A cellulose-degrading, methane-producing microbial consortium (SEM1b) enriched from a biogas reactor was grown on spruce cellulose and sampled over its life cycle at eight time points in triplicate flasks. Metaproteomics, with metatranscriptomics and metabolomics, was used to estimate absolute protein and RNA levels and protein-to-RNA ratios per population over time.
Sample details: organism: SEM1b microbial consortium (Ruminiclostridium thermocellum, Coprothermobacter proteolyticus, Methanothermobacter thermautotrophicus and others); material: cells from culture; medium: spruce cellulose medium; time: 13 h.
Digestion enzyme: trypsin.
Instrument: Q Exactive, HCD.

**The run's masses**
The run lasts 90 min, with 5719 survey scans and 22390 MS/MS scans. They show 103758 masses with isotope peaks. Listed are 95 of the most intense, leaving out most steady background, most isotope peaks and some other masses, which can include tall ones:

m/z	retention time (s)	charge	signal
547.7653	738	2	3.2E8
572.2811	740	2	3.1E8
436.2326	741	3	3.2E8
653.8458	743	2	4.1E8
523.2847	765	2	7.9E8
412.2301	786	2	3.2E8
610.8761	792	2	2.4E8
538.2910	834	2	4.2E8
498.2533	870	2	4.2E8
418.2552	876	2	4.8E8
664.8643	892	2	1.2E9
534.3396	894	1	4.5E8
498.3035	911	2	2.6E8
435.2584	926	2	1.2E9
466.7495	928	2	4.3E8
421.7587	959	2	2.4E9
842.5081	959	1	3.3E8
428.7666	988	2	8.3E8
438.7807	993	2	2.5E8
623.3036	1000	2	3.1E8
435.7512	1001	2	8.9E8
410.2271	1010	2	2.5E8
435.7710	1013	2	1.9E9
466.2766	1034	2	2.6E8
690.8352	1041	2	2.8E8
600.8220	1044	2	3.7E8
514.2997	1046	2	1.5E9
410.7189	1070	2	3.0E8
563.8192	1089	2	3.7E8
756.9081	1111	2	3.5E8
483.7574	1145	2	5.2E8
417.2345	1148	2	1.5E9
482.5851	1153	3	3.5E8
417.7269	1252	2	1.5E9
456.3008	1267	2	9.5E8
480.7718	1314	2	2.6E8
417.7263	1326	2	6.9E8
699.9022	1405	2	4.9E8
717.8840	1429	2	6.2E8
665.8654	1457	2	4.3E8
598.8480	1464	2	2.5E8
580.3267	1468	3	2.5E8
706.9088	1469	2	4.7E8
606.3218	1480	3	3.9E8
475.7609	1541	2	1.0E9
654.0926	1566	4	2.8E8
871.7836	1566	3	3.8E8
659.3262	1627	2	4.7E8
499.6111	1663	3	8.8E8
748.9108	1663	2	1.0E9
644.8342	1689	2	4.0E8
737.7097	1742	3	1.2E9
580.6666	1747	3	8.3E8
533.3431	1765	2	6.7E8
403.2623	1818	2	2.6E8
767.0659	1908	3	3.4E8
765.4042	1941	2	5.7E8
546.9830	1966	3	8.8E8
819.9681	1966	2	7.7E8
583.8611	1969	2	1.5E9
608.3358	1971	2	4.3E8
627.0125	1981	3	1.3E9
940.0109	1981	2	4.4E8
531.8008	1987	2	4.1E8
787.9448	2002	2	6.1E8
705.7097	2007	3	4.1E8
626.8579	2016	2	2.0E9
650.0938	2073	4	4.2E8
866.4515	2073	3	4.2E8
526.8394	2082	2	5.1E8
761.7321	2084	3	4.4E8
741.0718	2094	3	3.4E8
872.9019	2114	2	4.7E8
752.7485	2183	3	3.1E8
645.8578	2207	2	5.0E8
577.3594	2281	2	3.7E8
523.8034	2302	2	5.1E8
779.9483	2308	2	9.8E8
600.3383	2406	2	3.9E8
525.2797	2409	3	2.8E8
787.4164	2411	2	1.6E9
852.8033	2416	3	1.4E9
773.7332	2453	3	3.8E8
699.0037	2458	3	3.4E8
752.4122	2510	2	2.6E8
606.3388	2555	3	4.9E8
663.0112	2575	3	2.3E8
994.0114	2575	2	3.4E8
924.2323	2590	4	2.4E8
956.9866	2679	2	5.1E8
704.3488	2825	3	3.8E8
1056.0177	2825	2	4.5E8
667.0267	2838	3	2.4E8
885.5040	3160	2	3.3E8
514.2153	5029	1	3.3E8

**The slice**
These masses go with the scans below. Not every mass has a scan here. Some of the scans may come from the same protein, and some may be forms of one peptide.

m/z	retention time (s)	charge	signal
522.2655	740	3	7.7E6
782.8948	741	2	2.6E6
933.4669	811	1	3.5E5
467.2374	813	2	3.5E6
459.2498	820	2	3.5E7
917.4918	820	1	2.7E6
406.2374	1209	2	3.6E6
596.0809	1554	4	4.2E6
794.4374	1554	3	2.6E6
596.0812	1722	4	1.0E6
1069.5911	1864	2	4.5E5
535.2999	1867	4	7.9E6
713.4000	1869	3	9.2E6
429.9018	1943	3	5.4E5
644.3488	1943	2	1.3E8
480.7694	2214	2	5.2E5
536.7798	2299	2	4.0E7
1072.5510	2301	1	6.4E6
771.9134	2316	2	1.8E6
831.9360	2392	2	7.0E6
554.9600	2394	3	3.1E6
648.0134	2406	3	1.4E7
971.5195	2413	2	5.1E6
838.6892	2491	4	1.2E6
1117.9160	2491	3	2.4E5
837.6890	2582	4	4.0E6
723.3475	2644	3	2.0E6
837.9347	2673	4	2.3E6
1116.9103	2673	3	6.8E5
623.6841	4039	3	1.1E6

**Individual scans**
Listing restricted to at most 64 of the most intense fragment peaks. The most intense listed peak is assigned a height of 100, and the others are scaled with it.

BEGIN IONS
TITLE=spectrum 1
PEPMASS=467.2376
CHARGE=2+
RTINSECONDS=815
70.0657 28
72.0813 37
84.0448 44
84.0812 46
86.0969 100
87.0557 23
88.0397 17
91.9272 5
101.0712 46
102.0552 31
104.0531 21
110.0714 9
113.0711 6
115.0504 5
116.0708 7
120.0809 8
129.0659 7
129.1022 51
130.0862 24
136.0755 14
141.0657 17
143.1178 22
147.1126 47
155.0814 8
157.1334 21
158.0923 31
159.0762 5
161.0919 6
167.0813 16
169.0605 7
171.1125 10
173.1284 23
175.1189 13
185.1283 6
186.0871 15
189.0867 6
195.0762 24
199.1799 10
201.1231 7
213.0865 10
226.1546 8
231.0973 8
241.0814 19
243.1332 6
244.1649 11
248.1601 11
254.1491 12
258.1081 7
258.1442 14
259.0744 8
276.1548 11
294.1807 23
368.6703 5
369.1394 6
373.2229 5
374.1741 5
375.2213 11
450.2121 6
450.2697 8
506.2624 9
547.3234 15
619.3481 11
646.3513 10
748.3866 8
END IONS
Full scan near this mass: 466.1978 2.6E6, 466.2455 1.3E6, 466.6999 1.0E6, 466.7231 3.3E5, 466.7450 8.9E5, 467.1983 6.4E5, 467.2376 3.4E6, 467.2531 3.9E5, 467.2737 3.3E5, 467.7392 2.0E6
Leading candidate: NAEIMVEK
Assignment confidence: 99%
Competing matches: none in contention
Ion assignments:
147.1126  y1
276.1548  y2
375.2213  y3
506.2624  y4
619.3481  y5
748.3866  y6
186.0871  b2
129.1022  y1-H2O
130.0862  y1-NH3
258.1442  y2-H2O
169.0605  b2-NH3
87.0557  a1
158.0923  a2
374.1741  internal EIM
72.0813  immonium V
84.0448  immonium E-H2O
84.0812  immonium K-NH3
86.0969  immonium L/I
102.0552  immonium E
104.0531  immonium M

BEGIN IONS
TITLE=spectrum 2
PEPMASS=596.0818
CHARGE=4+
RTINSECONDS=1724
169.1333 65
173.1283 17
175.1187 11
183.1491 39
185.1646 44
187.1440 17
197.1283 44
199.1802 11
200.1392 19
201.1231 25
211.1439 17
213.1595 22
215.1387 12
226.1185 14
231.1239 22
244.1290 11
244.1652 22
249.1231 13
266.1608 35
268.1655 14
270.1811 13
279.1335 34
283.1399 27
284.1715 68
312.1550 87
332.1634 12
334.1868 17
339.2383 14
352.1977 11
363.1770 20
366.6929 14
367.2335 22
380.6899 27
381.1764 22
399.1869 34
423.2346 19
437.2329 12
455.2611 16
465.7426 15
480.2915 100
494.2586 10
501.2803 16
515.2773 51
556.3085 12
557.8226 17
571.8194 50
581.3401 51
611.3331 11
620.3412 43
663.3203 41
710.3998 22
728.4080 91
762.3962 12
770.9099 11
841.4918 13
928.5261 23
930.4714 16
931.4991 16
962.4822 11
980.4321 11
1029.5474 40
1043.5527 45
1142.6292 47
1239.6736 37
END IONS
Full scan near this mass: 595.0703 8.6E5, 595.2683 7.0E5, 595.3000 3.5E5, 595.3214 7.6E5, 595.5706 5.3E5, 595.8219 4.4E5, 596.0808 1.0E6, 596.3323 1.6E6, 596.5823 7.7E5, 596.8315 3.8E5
Leading candidate: N(deam)KHPGQPIGVIPVDSIFTPVHK
Assignment confidence: 65%
Competing matches: NKHPGQ(deam)PIGVIPVDSIFTPVHK - 30%
Ion assignments for the leading candidate:
284.1715  y2
480.2915  y4
581.3401  y5
728.4080  y6
841.4918  y7
928.5261  y8
1043.5527  y9
244.1290  b2
663.3203  b6
332.1634  b6++
380.6899  b7++
437.2329  b8++
930.4714  b9
465.7426  b9++
1029.5474  b10
515.2773  b10++
1142.6292  b11
571.8194  b11++
1239.6736  b12
620.3412  b12++
770.9099  b15++
266.1608  y2-H2O
710.3998  y6-H2O
226.1185  b2-H2O
363.1770  b3-H2O
762.3962  b15-NH3++
169.1333  internal PV-CO
173.1283  internal SI-CO
183.1491  internal PI-CO
185.1646  internal VI-CO
197.1283  internal PV
201.1231  internal SI
211.1439  internal PI
213.1595  internal VI
249.1231  internal FT
268.1655  internal PIG
270.1811  internal IGV
283.1399  internal PGQ
312.1550  internal PVD
334.1868  internal PVH
367.2335  internal PIGV
399.1869  internal PVDS

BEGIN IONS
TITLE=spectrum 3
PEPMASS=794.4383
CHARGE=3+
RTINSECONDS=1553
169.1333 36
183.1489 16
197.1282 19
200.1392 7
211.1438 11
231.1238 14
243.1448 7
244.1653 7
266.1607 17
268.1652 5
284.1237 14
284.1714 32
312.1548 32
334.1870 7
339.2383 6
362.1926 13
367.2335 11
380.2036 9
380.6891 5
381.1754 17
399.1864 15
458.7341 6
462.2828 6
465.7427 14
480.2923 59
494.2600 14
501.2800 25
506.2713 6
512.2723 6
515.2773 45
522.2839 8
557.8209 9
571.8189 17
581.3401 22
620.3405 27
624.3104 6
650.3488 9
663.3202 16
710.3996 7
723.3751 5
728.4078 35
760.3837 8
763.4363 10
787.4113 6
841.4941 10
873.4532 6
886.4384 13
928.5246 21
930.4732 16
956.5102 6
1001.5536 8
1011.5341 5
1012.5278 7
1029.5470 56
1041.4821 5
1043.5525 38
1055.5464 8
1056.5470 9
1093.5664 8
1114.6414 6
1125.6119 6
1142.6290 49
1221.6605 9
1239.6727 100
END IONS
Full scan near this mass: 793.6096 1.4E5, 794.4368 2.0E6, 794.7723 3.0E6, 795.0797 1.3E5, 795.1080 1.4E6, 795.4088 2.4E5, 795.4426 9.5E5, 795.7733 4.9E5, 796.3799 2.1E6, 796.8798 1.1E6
Leading candidate: NKHPGQ(deam)PIGVIPVDSIFTPVHK
Assignment confidence: 95%
Competing matches: none in contention
Ion assignments:
284.1714  y2
480.2923  y4
581.3401  y5
728.4078  y6
841.4941  y7
928.5246  y8
1043.5525  y9
522.2839  y9++
1001.5536  y19++
243.1448  b2
380.2036  b3
663.3202  b6
380.6891  b7++
873.4532  b8
930.4732  b9
465.7427  b9++
1029.5470  b10
515.2773  b10++
1142.6290  b11
571.8189  b11++
1239.6727  b12
620.3405  b12++
266.1607  y2-H2O
462.2828  y4-H2O
710.3996  y6-H2O
362.1926  b3-H2O
1011.5341  b10-H2O
1012.5278  b10-NH3
506.2713  b10-H2O++
1125.6119  b11-NH3
1114.6414  a11
169.1333  internal PV-CO
183.1489  internal PI-CO
197.1282  internal PV
211.1438  internal PI
268.1652  internal PIG
284.1237  internal PGQ(deam)
312.1548  internal PVD
334.1870  internal PVH
367.2335  internal PIGV
381.1754  internal PGQ(deam)P
399.1864  internal PVDS
494.2600  internal PGQ(deam)PI
512.2723  internal PVDSI

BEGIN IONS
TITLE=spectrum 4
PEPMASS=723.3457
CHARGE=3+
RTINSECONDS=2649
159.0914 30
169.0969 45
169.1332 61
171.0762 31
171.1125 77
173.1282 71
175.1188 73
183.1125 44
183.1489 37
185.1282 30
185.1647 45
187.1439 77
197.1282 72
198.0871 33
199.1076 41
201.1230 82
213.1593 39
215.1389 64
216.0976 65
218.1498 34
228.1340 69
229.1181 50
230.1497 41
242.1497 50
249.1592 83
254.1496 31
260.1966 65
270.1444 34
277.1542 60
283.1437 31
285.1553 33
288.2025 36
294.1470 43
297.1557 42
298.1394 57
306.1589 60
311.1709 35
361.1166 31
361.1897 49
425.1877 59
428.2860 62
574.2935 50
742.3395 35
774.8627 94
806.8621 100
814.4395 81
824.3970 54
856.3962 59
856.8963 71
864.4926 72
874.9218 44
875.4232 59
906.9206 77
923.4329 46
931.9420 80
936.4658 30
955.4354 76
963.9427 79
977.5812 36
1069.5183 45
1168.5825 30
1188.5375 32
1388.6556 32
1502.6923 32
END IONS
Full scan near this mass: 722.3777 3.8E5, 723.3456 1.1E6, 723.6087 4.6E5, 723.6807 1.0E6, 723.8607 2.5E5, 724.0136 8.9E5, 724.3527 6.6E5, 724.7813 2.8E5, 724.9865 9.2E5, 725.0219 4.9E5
Leading candidate: AGINTVEDLISRTEEDMM(ox)K
Assignment confidence: 80%
Competing matches: AGINTVEDLISRTEEDM(ox)MK - 5%
Ion assignments for the leading candidate:
294.1470  y2
425.1877  y3
742.3395  y12++
806.8621  y13++
856.3962  y14++
906.9206  y15++
963.9427  y16++
242.1497  b3
230.1497  y2-CH4SO
361.1897  y3-CH4SO
774.8627  y13-CH4SO++
824.3970  y14-CH4SO++
874.9218  y15-CH4SO++
931.9420  y16-CH4SO++
955.4354  y16-NH3++
856.8963  y14++ M+1
875.4232  y15-CH4SO++ M+1

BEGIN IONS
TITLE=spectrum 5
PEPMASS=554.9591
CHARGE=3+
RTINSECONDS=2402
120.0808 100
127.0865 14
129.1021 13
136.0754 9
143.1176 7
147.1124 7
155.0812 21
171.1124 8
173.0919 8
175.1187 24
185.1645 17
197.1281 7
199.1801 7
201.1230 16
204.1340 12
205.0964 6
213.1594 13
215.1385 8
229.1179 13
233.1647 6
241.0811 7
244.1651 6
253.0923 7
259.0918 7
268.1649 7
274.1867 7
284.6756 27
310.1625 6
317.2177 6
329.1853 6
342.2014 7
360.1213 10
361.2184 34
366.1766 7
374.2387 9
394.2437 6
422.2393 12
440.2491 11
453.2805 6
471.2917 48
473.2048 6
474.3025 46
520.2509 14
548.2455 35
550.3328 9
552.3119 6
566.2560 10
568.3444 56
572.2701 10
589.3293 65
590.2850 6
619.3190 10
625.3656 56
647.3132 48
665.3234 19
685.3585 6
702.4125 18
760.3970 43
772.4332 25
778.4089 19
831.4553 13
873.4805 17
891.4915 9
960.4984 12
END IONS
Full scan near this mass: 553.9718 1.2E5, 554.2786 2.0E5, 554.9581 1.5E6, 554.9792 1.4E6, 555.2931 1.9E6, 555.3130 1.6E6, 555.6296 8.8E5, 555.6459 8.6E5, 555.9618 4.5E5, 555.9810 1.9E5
Leading candidate: VLEM(ox)TIEELDLSVR
Assignment confidence: 99%
Competing matches: none in contention
Ion assignments:
175.1187  y1
274.1867  y2
361.2184  y3
474.3025  y4
589.3293  y5
702.4125  y6
831.4553  y7
960.4984  y8
213.1594  b2
342.2014  b3
590.2850  b5
572.2701  b5-H2O
685.3585  b6-H2O
185.1645  a2
Probable co-eluting peptide: EALDHVLLFGPPGLGK (3+, m/z 554.98): y1 147.1124, y2 204.1340, y3 317.2177, y4 374.2387, y5 471.2917, b5 566.2560, y6 568.3444, y7 625.3656, b6 665.3234, y8 772.4332, b7 778.4089, b8 891.4915

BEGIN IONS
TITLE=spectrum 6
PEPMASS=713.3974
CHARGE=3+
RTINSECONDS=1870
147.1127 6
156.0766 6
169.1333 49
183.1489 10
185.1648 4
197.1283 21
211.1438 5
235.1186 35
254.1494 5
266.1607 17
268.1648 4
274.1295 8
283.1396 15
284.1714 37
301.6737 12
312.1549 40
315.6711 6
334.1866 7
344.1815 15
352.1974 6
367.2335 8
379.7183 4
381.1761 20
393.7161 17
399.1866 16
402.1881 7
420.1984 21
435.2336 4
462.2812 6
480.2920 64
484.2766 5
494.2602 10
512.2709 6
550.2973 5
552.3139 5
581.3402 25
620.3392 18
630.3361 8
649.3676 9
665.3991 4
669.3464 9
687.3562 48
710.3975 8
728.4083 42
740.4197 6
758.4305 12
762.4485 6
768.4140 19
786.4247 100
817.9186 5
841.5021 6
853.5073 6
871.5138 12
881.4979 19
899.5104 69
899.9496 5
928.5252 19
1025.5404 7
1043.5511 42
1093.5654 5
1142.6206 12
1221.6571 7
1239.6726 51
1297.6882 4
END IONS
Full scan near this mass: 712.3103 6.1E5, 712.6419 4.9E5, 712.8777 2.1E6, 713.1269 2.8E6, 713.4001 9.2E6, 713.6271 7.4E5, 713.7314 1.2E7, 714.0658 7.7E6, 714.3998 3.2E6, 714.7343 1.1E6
Against scan 3, the neutral mass is about 243.12 Da lighter. The peaks in common include that scan's y2, y4, y5, y6, y8 and y9. Moved by the same mass, divided by the ion's charge: scan 3's b6 to 420.1984 (b4 here), b8 to 630.3361 (b6 here), b9 to 687.3562 (b7 here), b9++ to 344.1815 (b7++ here), b10 to 786.4247 (b8 here).
Leading candidate: HPGQPIGVIPVDSIFTPVHK
Assignment confidence: 99%
Competing matches: none in contention
Ion assignments:
147.1127  y1
284.1714  y2
480.2920  y4
581.3402  y5
728.4083  y6
928.5252  y8
1043.5511  y9
1142.6206  y10
1239.6726  y11
620.3392  y11++
235.1186  b2
420.1984  b4
630.3361  b6
315.6711  b6++
687.3562  b7
344.1815  b7++
786.4247  b8
393.7161  b8++
899.5104  b9
1297.6882  b13
266.1607  y2-H2O
462.2812  y4-H2O
710.3975  y6-H2O
1025.5404  y9-H2O
1221.6571  y11-H2O
274.1295  b3-H2O
402.1881  b4-H2O
669.3464  b7-H2O
768.4140  b8-H2O
881.4979  b9-H2O
758.4305  a8
871.5138  a9
169.1333  internal PV-CO
183.1489  internal PI-CO
197.1283  internal PV
211.1438  internal PI
268.1648  internal PIG
283.1396  internal PGQ
312.1549  internal PVD
334.1866  internal PVH
367.2335  internal PIGV
399.1866  internal PVDS
435.2336  internal TPVH
512.2709  internal PVDSI
550.2973  internal PGQPIG

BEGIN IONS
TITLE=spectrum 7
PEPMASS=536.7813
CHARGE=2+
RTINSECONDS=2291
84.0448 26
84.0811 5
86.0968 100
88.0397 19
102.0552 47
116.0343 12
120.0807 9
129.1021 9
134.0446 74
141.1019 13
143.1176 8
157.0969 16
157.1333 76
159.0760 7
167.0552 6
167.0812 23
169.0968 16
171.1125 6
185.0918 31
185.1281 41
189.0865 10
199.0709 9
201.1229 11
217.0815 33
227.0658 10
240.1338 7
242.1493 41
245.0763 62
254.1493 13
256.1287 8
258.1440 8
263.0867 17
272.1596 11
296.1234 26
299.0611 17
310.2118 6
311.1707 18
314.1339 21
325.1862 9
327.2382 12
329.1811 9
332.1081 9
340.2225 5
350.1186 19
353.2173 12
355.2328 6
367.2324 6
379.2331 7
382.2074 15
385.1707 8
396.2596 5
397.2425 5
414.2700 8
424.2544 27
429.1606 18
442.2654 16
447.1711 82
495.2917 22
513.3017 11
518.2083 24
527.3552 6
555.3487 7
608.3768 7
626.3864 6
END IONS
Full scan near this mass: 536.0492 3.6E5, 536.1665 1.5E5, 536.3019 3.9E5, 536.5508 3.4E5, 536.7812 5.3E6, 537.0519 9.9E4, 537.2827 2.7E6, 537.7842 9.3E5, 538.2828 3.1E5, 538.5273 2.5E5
Leading candidate: ALGLSLAPSED
Assignment confidence: 99%
Competing matches: none in contention
Ion assignments:
134.0446  y1
263.0867  y2
350.1186  y3
447.1711  y4
518.2083  y5
185.1281  b2
242.1493  b3
355.2328  b4
442.2654  b5
555.3487  b6
626.3864  b7
116.0343  y1-H2O
245.0763  y2-H2O
332.1081  y3-H2O
429.1606  y4-H2O
424.2544  b5-H2O
608.3768  b7-H2O
157.1333  a2
327.2382  a4
414.2700  a5
527.3552  a6
141.1019  internal AP-CO
143.1176  internal LG-CO
157.0969  internal PS-CO
167.0812  internal PS-H2O
169.0968  internal AP
171.1125  internal LG
185.0918  internal PS
189.0865  internal SE-CO
199.0709  internal SE-H2O
201.1229  internal LS
217.0815  internal SE
240.1338  internal GLS-H2O
254.1493  internal SLA-H2O
256.1287  internal APS
258.1440  internal GLS
272.1596  internal SLA
296.1234  internal PSE-H2O
314.1339  internal PSE
385.1707  internal APSE
84.0448  immonium E-H2O
86.0968  immonium L/I
88.0397  immonium D
102.0552  immonium E

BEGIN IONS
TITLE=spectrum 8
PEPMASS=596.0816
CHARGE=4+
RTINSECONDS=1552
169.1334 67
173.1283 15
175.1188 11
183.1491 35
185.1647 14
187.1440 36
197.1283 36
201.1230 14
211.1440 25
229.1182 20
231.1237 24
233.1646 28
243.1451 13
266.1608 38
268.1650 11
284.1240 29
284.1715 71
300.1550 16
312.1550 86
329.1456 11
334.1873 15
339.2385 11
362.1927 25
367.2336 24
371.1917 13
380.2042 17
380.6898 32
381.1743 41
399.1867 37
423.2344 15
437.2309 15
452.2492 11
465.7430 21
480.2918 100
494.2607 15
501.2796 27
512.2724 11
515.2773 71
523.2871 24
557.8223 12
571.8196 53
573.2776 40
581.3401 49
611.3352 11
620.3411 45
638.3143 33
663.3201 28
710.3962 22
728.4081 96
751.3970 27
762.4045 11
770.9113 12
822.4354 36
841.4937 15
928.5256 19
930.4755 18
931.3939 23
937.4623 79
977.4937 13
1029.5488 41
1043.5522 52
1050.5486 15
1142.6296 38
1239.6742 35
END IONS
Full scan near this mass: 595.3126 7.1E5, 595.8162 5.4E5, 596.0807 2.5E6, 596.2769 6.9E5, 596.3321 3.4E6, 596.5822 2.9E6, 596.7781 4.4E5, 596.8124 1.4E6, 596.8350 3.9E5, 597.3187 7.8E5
The same neutral mass as scan 3, in a different charge state and at about the same time. The peaks in common include scan 3's b12++, y2, y4, y5, y6, y7, y8 and y9.
Leading candidate: NKHPGQ(deam)PIGVIPVDSIFTPVHK
Assignment confidence: 95%
Competing matches: none in contention
Ion assignments:
284.1715  y2
480.2918  y4
581.3401  y5
728.4081  y6
841.4937  y7
928.5256  y8
1043.5522  y9
501.2796  y19++++
243.1451  b2
380.2042  b3
663.3201  b6
380.6898  b7++
437.2309  b8++
930.4755  b9
465.7430  b9++
1029.5488  b10
515.2773  b10++
1142.6296  b11
571.8196  b11++
1239.6742  b12
620.3411  b12++
770.9113  b15++
266.1608  y2-H2O
710.3962  y6-H2O
362.1927  b3-H2O
611.3352  b12-H2O++
169.1334  internal PV-CO
173.1283  internal SI-CO
183.1491  internal PI-CO
197.1283  internal PV
201.1230  internal SI
211.1440  internal PI
268.1650  internal PIG
284.1240  internal PGQ(deam)
312.1550  internal PVD
334.1873  internal PVH
367.2336  internal PIGV
381.1743  internal PGQ(deam)P
399.1867  internal PVDS
494.2607  internal PGQ(deam)PI
512.2724  internal PVDSI

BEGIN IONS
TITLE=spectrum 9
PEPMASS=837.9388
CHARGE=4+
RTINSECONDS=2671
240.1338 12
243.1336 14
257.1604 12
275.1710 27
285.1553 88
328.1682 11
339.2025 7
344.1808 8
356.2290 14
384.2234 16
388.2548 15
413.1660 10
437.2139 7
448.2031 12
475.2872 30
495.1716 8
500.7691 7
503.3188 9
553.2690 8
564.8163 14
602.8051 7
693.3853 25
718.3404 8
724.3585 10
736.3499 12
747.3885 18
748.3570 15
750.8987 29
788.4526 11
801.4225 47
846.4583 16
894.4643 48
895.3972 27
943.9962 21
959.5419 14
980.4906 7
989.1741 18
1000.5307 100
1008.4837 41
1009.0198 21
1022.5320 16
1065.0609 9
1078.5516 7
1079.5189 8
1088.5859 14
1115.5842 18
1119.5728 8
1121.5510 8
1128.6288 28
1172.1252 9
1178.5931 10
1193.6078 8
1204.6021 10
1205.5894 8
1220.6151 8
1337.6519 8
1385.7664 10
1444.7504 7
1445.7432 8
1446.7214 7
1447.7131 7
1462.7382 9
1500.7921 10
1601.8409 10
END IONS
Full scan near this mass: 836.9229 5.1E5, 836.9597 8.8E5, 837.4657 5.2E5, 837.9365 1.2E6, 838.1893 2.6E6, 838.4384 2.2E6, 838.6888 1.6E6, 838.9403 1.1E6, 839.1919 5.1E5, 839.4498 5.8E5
Leading candidate: VGQVTDYDKLTLEVWTN(deam)GSIKPDEAISLGAK
Assignment confidence: 99%
Competing matches: none in contention
Ion assignments:
275.1710  y3
388.2548  y4
475.2872  y5
788.4526  y8
1000.5307  y10
500.7691  y10++
1128.6288  y11
564.8163  y11++
1385.7664  y14
693.3853  y14++
1500.7921  y15
750.8987  y15++
1601.8409  y16
801.4225  y16++
894.4643  y17++
943.9962  y18++
1065.0609  y20++
1115.5842  y21++
1172.1252  y22++
989.1741  y27+++
285.1553  b3
384.2234  b4
1119.5728  b10
1220.6151  b11
1462.7382  b13
257.1604  a3
356.2290  a4
243.1336  internal LE
344.1808  internal TLE
413.1660  internal PDEA
495.1716  internal TDYD

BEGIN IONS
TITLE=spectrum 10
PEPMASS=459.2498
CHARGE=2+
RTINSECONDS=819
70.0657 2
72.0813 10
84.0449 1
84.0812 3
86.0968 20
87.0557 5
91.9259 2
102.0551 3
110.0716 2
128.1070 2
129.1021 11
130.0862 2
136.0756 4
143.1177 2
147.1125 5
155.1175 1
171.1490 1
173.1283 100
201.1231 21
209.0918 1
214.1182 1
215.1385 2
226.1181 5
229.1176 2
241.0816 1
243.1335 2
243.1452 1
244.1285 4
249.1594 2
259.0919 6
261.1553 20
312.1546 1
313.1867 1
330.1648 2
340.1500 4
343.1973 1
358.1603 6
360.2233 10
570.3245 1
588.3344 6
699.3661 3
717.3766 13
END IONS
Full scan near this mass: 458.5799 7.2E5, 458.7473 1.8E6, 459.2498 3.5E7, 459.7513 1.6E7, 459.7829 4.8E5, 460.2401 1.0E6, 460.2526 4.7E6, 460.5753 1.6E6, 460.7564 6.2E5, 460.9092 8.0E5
Leading candidate: SLEEVVNK
Assignment confidence: 99%
Competing matches: none in contention
Ion assignments:
147.1125  y1
261.1553  y2
360.2233  y3
588.3344  y5
717.3766  y6
201.1231  b2
330.1648  b3
129.1021  y1-H2O
130.0862  y1-NH3
243.1452  y2-H2O
244.1285  y2-NH3
343.1973  y3-NH3
570.3245  y5-H2O
699.3661  y6-H2O
312.1546  b3-H2O
173.1283  a2
214.1182  internal VN
215.1385  internal LE-CO
229.1176  internal EV
241.0816  internal EE-H2O
243.1335  internal LE
259.0919  internal EE
313.1867  internal VVN
340.1500  internal EEV-H2O
358.1603  internal EEV
72.0813  immonium V
84.0449  immonium E-H2O
84.0812  immonium K-NH3
86.0968  immonium L/I
87.0557  immonium N
102.0551  immonium E

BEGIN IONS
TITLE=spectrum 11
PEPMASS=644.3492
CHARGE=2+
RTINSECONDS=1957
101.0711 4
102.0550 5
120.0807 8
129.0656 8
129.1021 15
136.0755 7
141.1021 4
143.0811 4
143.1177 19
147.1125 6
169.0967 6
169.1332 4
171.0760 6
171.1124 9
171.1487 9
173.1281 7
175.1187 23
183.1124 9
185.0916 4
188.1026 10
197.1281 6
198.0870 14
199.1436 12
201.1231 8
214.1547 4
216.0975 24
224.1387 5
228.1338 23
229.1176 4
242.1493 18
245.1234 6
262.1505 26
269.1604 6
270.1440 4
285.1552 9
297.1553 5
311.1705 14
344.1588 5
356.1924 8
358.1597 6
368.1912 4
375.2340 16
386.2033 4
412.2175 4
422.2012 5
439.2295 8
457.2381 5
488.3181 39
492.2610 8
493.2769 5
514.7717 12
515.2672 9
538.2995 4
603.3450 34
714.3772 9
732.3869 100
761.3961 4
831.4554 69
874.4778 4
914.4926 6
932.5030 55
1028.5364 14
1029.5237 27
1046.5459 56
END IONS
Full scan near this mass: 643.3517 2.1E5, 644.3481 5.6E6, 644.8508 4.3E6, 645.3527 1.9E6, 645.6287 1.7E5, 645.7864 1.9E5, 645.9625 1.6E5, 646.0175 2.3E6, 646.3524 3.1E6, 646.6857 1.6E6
Leading candidate: AGINTVEDLISR
Assignment confidence: 99%
Competing matches: none in contention
Ion assignments:
175.1187  y1
262.1505  y2
375.2340  y3
488.3181  y4
603.3450  y5
732.3869  y6
831.4554  y7
932.5030  y8
1046.5459  y9
129.0656  b2
242.1493  b3
356.1924  b4
457.2381  b5
245.1234  y2-NH3
714.3772  y6-H2O
914.4926  y8-H2O
1028.5364  y9-H2O
1029.5237  y9-NH3
514.7717  y9-H2O++
515.2672  y9-NH3++
224.1387  b3-H2O
439.2295  b5-H2O
538.2995  b6-H2O
101.0711  a2
214.1547  a3
143.1177  internal GI-CO
171.1124  internal GI
173.1281  internal TV-CO
183.1124  internal TV-H2O
188.1026  internal NT-CO
198.0870  internal NT-H2O
201.1231  internal TV
216.0975  internal NT
228.1338  internal IN
229.1176  internal VE
285.1552  internal GIN
358.1597  internal EDL
386.2033  internal GINT
102.0550  immonium E

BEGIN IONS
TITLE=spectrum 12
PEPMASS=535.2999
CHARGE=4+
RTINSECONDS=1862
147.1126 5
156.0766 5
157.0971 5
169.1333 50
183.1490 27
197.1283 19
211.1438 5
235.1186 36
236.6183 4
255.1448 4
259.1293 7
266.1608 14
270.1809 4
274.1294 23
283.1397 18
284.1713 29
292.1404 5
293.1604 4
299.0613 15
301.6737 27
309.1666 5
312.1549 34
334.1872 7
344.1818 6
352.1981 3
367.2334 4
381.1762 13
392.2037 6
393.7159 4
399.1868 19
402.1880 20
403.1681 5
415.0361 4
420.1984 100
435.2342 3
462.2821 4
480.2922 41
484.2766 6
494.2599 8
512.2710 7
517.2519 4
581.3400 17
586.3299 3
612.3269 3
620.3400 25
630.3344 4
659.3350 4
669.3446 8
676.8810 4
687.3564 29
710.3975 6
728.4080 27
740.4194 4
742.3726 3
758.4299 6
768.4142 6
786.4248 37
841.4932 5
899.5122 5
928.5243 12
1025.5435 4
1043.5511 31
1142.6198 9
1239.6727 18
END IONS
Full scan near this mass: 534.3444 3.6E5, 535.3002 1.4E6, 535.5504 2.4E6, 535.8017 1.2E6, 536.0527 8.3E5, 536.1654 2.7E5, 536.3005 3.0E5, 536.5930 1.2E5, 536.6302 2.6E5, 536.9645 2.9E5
Same neutral mass as scan 6, in a different charge state and at about the same time. The peaks in common include that scan's y4, y5, y6, y8, y9, y10, y11 and y11++.
Leading candidate: HPGQPIGVIPVDSIFTPVHK
Assignment confidence: 99%
Competing matches: none in contention
Ion assignments:
147.1126  y1
284.1713  y2
480.2922  y4
581.3400  y5
728.4080  y6
841.4932  y7
928.5243  y8
1043.5511  y9
1142.6198  y10
1239.6727  y11
620.3400  y11++
676.8810  y12++
235.1186  b2
292.1404  b3
420.1984  b4
517.2519  b5
259.1293  b5++
630.3344  b6
687.3564  b7
344.1818  b7++
786.4248  b8
393.7159  b8++
899.5122  b9
266.1608  y2-H2O
462.2821  y4-H2O
710.3975  y6-H2O
1025.5435  y9-H2O
274.1294  b3-H2O
402.1880  b4-H2O
403.1681  b4-NH3
612.3269  b6-H2O
669.3446  b7-H2O
768.4142  b8-H2O
392.2037  a4
758.4299  a8
157.0971  internal GV
169.1333  internal PV-CO
183.1490  internal PI-CO
197.1283  internal PV
211.1438  internal PI
270.1809  internal IGV
283.1397  internal PGQ
312.1549  internal PVD
334.1872  internal PVH
367.2334  internal PIGV
399.1868  internal PVDS
435.2342  internal TPVH
512.2710  internal PVDSI
659.3350  internal PVDSIF

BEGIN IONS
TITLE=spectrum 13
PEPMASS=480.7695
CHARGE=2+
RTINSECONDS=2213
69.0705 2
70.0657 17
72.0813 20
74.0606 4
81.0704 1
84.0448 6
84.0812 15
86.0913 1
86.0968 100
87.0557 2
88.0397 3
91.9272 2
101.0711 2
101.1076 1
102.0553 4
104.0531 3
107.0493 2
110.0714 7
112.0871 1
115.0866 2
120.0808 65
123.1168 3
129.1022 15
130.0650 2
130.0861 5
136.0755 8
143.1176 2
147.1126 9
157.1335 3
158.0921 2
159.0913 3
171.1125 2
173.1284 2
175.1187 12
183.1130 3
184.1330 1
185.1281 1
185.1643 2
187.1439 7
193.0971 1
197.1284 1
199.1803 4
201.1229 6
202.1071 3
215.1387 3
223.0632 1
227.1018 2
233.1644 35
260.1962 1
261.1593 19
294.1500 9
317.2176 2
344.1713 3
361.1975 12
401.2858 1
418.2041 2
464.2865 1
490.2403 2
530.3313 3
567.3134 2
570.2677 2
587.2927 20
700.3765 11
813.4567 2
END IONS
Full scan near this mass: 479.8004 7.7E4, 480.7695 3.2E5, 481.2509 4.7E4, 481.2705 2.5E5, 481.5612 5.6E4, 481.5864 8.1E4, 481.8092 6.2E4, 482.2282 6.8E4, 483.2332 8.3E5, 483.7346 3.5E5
Leading candidate: FLLPEWR
Assignment confidence: 99%
Competing matches: none in contention
Ion assignments:
175.1187  y1
361.1975  y2
490.2403  y3
587.2927  y4
294.1500  y4++
700.3765  y5
813.4567  y6
261.1593  b2
158.0921  y1-NH3
344.1713  y2-NH3
570.2677  y4-NH3
233.1644  a2
227.1018  internal PE
70.0657  immonium P
84.0448  immonium E-H2O
86.0968  immonium L/I
102.0553  immonium E
112.0871  immonium R-NH3
120.0808  immonium F
159.0913  immonium W

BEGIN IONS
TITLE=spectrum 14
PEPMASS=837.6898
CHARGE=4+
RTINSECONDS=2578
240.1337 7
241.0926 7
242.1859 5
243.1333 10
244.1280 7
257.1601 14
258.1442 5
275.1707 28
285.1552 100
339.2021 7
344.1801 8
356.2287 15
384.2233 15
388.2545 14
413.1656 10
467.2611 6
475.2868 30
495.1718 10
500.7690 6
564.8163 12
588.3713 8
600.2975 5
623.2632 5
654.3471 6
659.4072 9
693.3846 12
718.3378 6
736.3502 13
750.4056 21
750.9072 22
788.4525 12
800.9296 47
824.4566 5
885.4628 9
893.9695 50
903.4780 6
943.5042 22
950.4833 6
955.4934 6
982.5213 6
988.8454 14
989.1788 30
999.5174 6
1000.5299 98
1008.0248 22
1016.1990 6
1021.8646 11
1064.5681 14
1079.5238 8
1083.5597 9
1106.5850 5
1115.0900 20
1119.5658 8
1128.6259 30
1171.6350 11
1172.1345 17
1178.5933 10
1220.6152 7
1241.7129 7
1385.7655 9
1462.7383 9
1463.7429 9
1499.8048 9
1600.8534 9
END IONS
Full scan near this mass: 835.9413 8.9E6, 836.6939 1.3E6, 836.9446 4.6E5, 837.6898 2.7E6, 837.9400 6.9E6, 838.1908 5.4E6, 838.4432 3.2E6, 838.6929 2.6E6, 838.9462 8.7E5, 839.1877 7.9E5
Compared with scan 9, this peptide measures about 1.00 Da lighter. Shared peaks include scan 9's y5, y8, y10, y10++, y11, y11++, y14 and y14++. Moved by the same mass, divided by the ion's charge: scan 9's y15 to 1499.8048, y15++ to 750.4056, y16 to 1600.8534, y16++ to 800.9296, y17++ to 893.9695.
Leading candidate: VGQVTDYDKLTLEVWTNGSIKPDEAISLGAK
Assignment confidence: 99%
Competing matches: none in contention
Ion assignments:
275.1707  y3
388.2545  y4
475.2868  y5
588.3713  y6
659.4072  y7
788.4525  y8
903.4780  y9
1000.5299  y10
500.7690  y10++
1128.6259  y11
564.8163  y11++
1241.7129  y12
1385.7655  y14
693.3846  y14++
1499.8048  y15
750.4056  y15++
1600.8534  y16
800.9296  y16++
893.9695  y17++
943.5042  y18++
1008.0248  y19++
1064.5681  y20++
1115.0900  y21++
1171.6350  y22++
988.8454  y27+++
1021.8646  y28+++
1083.5597  y30+++
285.1552  b3
384.2233  b4
600.2975  b6
1119.5658  b10
1220.6152  b11
1462.7383  b13
258.1442  y3-NH3
885.4628  y9-H2O
982.5213  y10-H2O
999.5174  y19-NH3++
1106.5850  y21-NH3++
467.2611  b5-H2O
257.1601  a3
356.2287  a4
242.1859  internal KL
243.1333  internal LE
244.1280  internal DK
344.1801  internal TLE
413.1656  internal PDEA
495.1718  internal TDYD
750.9072  y15++ M+1
989.1788  y27+++ M+1
1172.1345  y22++ M+1
1463.7429  b13 M+1

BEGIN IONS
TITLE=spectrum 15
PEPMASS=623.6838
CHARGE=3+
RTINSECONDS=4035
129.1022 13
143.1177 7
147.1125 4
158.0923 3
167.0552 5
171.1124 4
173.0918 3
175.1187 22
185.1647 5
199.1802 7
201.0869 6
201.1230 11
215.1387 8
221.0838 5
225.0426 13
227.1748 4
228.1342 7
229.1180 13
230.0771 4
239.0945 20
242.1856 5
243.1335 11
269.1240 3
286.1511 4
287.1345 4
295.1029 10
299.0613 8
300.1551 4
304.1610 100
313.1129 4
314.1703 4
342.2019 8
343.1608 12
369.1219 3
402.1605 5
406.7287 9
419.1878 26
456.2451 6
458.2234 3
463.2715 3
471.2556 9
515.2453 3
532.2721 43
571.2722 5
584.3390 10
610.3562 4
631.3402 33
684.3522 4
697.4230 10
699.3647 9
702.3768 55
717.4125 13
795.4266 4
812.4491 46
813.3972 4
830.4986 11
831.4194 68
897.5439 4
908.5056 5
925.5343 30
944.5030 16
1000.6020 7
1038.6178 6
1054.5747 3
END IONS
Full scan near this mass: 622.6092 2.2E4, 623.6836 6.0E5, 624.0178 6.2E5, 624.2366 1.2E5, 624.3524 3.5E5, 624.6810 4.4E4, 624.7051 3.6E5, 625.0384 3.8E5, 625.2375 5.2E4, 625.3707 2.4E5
Leading candidate: IEAQEIIKPVEDEIIK as its M+2 isotope
Assignment confidence: 40%
Competing matches: none in contention
Ion assignments:
147.1125  y1
243.1335  b2
314.1703  b3
571.2722  b5
684.3522  b6
925.5343  b8
463.2715  b8++
129.1022  y1-H2O
242.1856  y2-H2O
908.5056  b8-NH3
795.4266  b14-H2O++
215.1387  a2
897.5439  a8

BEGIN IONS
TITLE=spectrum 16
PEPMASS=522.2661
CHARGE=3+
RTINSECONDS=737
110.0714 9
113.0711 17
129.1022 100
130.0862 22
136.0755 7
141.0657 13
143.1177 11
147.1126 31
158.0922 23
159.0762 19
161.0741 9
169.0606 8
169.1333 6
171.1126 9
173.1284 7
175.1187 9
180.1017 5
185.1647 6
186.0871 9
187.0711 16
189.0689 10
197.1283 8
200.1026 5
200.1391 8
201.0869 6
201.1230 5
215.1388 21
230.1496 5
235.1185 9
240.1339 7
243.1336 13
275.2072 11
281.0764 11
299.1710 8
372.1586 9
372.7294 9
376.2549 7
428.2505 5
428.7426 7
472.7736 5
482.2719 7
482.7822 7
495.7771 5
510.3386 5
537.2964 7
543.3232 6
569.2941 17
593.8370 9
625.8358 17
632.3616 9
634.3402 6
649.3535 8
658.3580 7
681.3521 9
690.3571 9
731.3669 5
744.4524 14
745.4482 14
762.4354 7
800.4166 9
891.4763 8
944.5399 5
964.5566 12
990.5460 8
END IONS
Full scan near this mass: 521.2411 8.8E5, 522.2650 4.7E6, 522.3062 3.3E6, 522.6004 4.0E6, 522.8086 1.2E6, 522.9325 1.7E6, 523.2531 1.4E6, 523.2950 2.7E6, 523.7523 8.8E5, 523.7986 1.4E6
Leading candidate: NAEIM(ox)VEKEETKK
Assignment confidence: 99%
Competing matches: none in contention
Ion assignments:
147.1126  y1
275.2072  y2
376.2549  y3
634.3402  y5
762.4354  y6
891.4763  y7
990.5460  y8
495.7771  y8++
569.2941  y9++
625.8358  y10++
690.3571  y11++
186.0871  b2
129.1022  y1-H2O
130.0862  y1-NH3
537.2964  y9-CH4SO++
593.8370  y10-CH4SO++
658.3580  y11-CH4SO++
681.3521  y11-H2O++
169.0606  b2-NH3
158.0922  a2

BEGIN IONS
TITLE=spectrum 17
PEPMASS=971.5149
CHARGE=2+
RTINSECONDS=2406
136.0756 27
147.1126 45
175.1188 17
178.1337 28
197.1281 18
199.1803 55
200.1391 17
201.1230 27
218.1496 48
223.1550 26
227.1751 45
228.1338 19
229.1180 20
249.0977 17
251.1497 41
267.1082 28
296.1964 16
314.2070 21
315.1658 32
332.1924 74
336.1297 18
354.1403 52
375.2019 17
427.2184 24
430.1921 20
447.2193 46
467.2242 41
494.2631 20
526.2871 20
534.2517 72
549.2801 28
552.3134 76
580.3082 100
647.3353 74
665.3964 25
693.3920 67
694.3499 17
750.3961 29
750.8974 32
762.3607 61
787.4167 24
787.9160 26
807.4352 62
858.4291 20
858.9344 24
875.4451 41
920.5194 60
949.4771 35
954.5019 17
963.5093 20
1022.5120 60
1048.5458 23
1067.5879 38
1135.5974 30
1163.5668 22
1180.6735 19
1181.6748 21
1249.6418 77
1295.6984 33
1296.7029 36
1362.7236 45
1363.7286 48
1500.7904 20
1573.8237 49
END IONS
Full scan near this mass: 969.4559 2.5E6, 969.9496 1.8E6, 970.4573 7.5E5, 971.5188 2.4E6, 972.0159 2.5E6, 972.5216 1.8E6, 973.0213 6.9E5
Leading candidate: ILSEHLNLFIDLSDNAK
Assignment confidence: 99%
Competing matches: none in contention
Ion assignments:
147.1126  y1
218.1496  y2
332.1924  y3
447.2193  y4
534.2517  y5
647.3353  y6
762.3607  y7
875.4451  y8
1022.5120  y9
1135.5974  y10
1249.6418  y11
1362.7236  y12
750.3961  y13++
858.4291  y15++
227.1751  b2
314.2070  b3
580.3082  b5
693.3920  b6
807.4352  b7
920.5194  b8
1067.5879  b9
1180.6735  b10
1295.6984  b11
200.1391  y2-H2O
201.1230  y2-NH3
315.1658  y3-NH3
430.1921  y4-NH3
296.1964  b3-H2O
199.1803  a2
552.3134  a5
665.3964  a6
223.1550  internal HL-CO
228.1338  internal LN
229.1180  internal ID
249.0977  internal EH-H2O
251.1497  internal HL
267.1082  internal EH
336.1297  internal SEH-H2O
354.1403  internal SEH
375.2019  internal NLF
467.2242  internal LSEH
750.8974  y13++ M+1
858.9344  y15++ M+1
1181.6748  b10 M+1
1296.7029  b11 M+1
1363.7286  y12 M+1

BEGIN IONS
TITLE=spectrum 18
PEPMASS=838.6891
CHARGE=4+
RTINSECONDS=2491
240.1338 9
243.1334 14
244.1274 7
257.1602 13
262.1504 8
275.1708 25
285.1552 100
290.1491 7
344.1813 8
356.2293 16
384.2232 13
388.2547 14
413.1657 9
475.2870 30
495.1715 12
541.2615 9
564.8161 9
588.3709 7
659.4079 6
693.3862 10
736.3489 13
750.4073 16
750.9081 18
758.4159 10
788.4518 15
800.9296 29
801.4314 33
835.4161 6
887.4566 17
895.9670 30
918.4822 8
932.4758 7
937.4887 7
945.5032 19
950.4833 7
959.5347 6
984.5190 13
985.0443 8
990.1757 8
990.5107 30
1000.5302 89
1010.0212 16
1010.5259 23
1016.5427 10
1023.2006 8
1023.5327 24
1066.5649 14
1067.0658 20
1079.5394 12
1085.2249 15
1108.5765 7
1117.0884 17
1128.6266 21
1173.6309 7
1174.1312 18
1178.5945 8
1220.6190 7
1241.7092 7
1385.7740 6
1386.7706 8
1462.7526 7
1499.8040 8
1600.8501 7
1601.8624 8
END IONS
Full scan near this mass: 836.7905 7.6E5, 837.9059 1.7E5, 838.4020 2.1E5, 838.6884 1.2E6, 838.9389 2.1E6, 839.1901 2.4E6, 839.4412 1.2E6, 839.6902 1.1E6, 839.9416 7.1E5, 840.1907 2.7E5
Relative to scan 14, this peptide measures about 4.00 Da heavier. The peaks in common include scan 14's y11++, y12, y14, y14++, y15, y15++, y16 and y16++. Moved by the same mass, divided by the ion's charge: scan 14's y17++ to 895.9670, y18++ to 945.5032, y19++ to 1010.0212, y20++ to 1066.5649, y21++ to 1117.0884.
Leading candidate: VGQVTDYDKLTLEVW(kyn)TNGSIKPDEAISLGAK
Assignment confidence: 90%
Competing matches: none in contention
Ion assignments:
275.1708  y3
388.2547  y4
475.2870  y5
588.3709  y6
659.4079  y7
788.4518  y8
1000.5302  y10
1128.6266  y11
564.8161  y11++
1241.7092  y12
1385.7740  y14
693.3862  y14++
1499.8040  y15
750.4073  y15++
1600.8501  y16
800.9296  y16++
895.9670  y17++
945.5032  y18++
1010.0212  y19++
1066.5649  y20++
1117.0884  y21++
1173.6309  y22++
990.1757  y27+++
1023.2006  y28+++
285.1552  b3
384.2232  b4
1220.6190  b11
1462.7526  b13
887.4566  y17-NH3++
1108.5765  y21-NH3++
257.1602  a3
356.2293  a4
243.1334  internal LE
244.1274  internal DK
290.1491  internal VW(kyn)
344.1813  internal TLE
413.1657  internal PDEA
495.1715  internal TDYD
750.9081  y15++ M+1
801.4314  y16++ M+1
1010.5259  y19++ M+1
1023.5327  y28+++ M+1
1067.0658  y20++ M+1
1174.1312  y22++ M+1
1386.7706  y14 M+1
1601.8624  y16 M+1

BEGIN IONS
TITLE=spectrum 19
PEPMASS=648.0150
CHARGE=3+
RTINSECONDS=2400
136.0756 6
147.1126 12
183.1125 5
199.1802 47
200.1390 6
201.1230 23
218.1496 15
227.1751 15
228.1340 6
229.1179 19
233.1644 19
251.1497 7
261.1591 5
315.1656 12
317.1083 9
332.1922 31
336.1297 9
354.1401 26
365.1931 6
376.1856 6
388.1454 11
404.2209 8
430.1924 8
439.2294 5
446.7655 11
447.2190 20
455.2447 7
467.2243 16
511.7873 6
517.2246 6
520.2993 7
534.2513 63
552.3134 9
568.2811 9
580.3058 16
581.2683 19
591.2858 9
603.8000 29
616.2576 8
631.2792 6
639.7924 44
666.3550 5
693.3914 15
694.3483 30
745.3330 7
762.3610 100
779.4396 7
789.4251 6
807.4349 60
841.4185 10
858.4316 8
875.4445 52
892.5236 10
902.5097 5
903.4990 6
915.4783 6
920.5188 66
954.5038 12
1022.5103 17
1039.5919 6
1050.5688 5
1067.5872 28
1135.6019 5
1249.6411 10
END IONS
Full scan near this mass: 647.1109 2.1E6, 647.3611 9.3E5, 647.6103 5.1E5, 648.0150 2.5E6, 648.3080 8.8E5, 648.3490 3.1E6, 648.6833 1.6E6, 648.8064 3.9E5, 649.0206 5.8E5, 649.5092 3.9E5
Same neutral mass as scan 17, at another charge and at about the same time. Recurring here: that scan's y4, y5, y7, y8, y9, y10, y11 and y15++.
Leading candidate: ILSEHLNLFIDLSDNAK
Assignment confidence: 99%
Competing matches: none in contention
Ion assignments:
147.1126  y1
218.1496  y2
332.1922  y3
447.2190  y4
534.2513  y5
762.3610  y7
875.4445  y8
1022.5103  y9
1135.6019  y10
1249.6411  y11
858.4316  y15++
227.1751  b2
580.3058  b5
693.3914  b6
807.4349  b7
404.2209  b7++
920.5188  b8
1067.5872  b9
200.1390  y2-H2O
201.1230  y2-NH3
315.1656  y3-NH3
430.1924  y4-NH3
517.2246  y5-NH3
745.3330  y7-NH3
789.4251  b7-H2O
902.5097  b8-H2O
903.4990  b8-NH3
1050.5688  b9-NH3
199.1802  a2
552.3134  a5
779.4396  a7
892.5236  a8
1039.5919  a9
228.1340  internal LN
229.1179  internal ID
233.1644  internal LF-CO
251.1497  internal HL
261.1591  internal LF
317.1083  internal SDN
336.1297  internal SEH-H2O
354.1401  internal SEH
365.1931  internal HLN
376.1856  internal FID
388.1454  internal SDNA
467.2243  internal LSEH

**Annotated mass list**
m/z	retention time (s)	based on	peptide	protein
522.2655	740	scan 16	NAEIM(ox)VEKEETKK	rpoA
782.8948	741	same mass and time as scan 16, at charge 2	NAEIM(ox)VEKEETKK	rpoA
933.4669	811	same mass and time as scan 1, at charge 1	NAEIMVEK	rpoA
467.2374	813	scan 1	NAEIMVEK	rpoA
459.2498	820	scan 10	SLEEVVNK	rpoA
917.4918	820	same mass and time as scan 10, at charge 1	SLEEVVNK	rpoA
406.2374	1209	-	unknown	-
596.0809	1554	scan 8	NKHPGQ(deam)PIGVIPVDSIFTPVHK	rpoA
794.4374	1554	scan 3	NKHPGQ(deam)PIGVIPVDSIFTPVHK	rpoA
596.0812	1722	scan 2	N(deam)KHPGQPIGVIPVDSIFTPVHK (site uncertain)	rpoA
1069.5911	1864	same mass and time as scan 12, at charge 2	HPGQPIGVIPVDSIFTPVHK	rpoA
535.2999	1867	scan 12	HPGQPIGVIPVDSIFTPVHK	rpoA
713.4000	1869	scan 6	HPGQPIGVIPVDSIFTPVHK	rpoA
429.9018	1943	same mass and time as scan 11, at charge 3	AGINTVEDLISR	rpoA
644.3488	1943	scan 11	AGINTVEDLISR	rpoA
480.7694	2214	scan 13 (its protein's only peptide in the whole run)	FLLPEWR	6-phosphofructokinase (B5Y8V2) (rests on one peptide)
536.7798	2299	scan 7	ALGLSLAPSED	rpoA
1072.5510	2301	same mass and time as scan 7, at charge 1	ALGLSLAPSED	rpoA
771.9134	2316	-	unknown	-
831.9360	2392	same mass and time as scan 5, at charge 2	VLEM(ox)TIEELDLSVR	rpoA
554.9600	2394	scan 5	VLEM(ox)TIEELDLSVR	rpoA
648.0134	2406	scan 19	ILSEHLNLFIDLSDNAK	rpoA
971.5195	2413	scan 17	ILSEHLNLFIDLSDNAK	rpoA
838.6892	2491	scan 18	VGQVTDYDKLTLEVW(kyn)TNGSIKPDEAISLGAK	rpoA
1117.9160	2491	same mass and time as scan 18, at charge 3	VGQVTDYDKLTLEVW(kyn)TNGSIKPDEAISLGAK	rpoA
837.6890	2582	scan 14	VGQVTDYDKLTLEVWTNGSIKPDEAISLGAK	rpoA
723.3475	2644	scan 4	AGINTVEDLISRTEEDMM(ox)K (site uncertain)	rpoA
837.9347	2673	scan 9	VGQVTDYDKLTLEVWTN(deam)GSIKPDEAISLGAK	rpoA
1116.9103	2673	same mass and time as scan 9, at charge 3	VGQVTDYDKLTLEVWTN(deam)GSIKPDEAISLGAK	rpoA
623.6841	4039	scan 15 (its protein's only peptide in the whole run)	IEAQEIIKPVEDEIIK as its M+2 isotope (only a guess)	cinA, if the peptide is right (rests on one peptide)

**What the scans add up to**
- Scans 1, 2, 3, 4, 5, 6, 7, 8, 9, 10, 11, 12, 14, 16, 17, 18 and 19: 11 peptides of DNA-directed RNA polymerase subunit alpha (rpoA, A3DJK1, Acetivibrio thermocellus). These scans cover residues 154-175, 185-245, 248-261, 269-287, 295-302 and 305-315 of its 315 residues.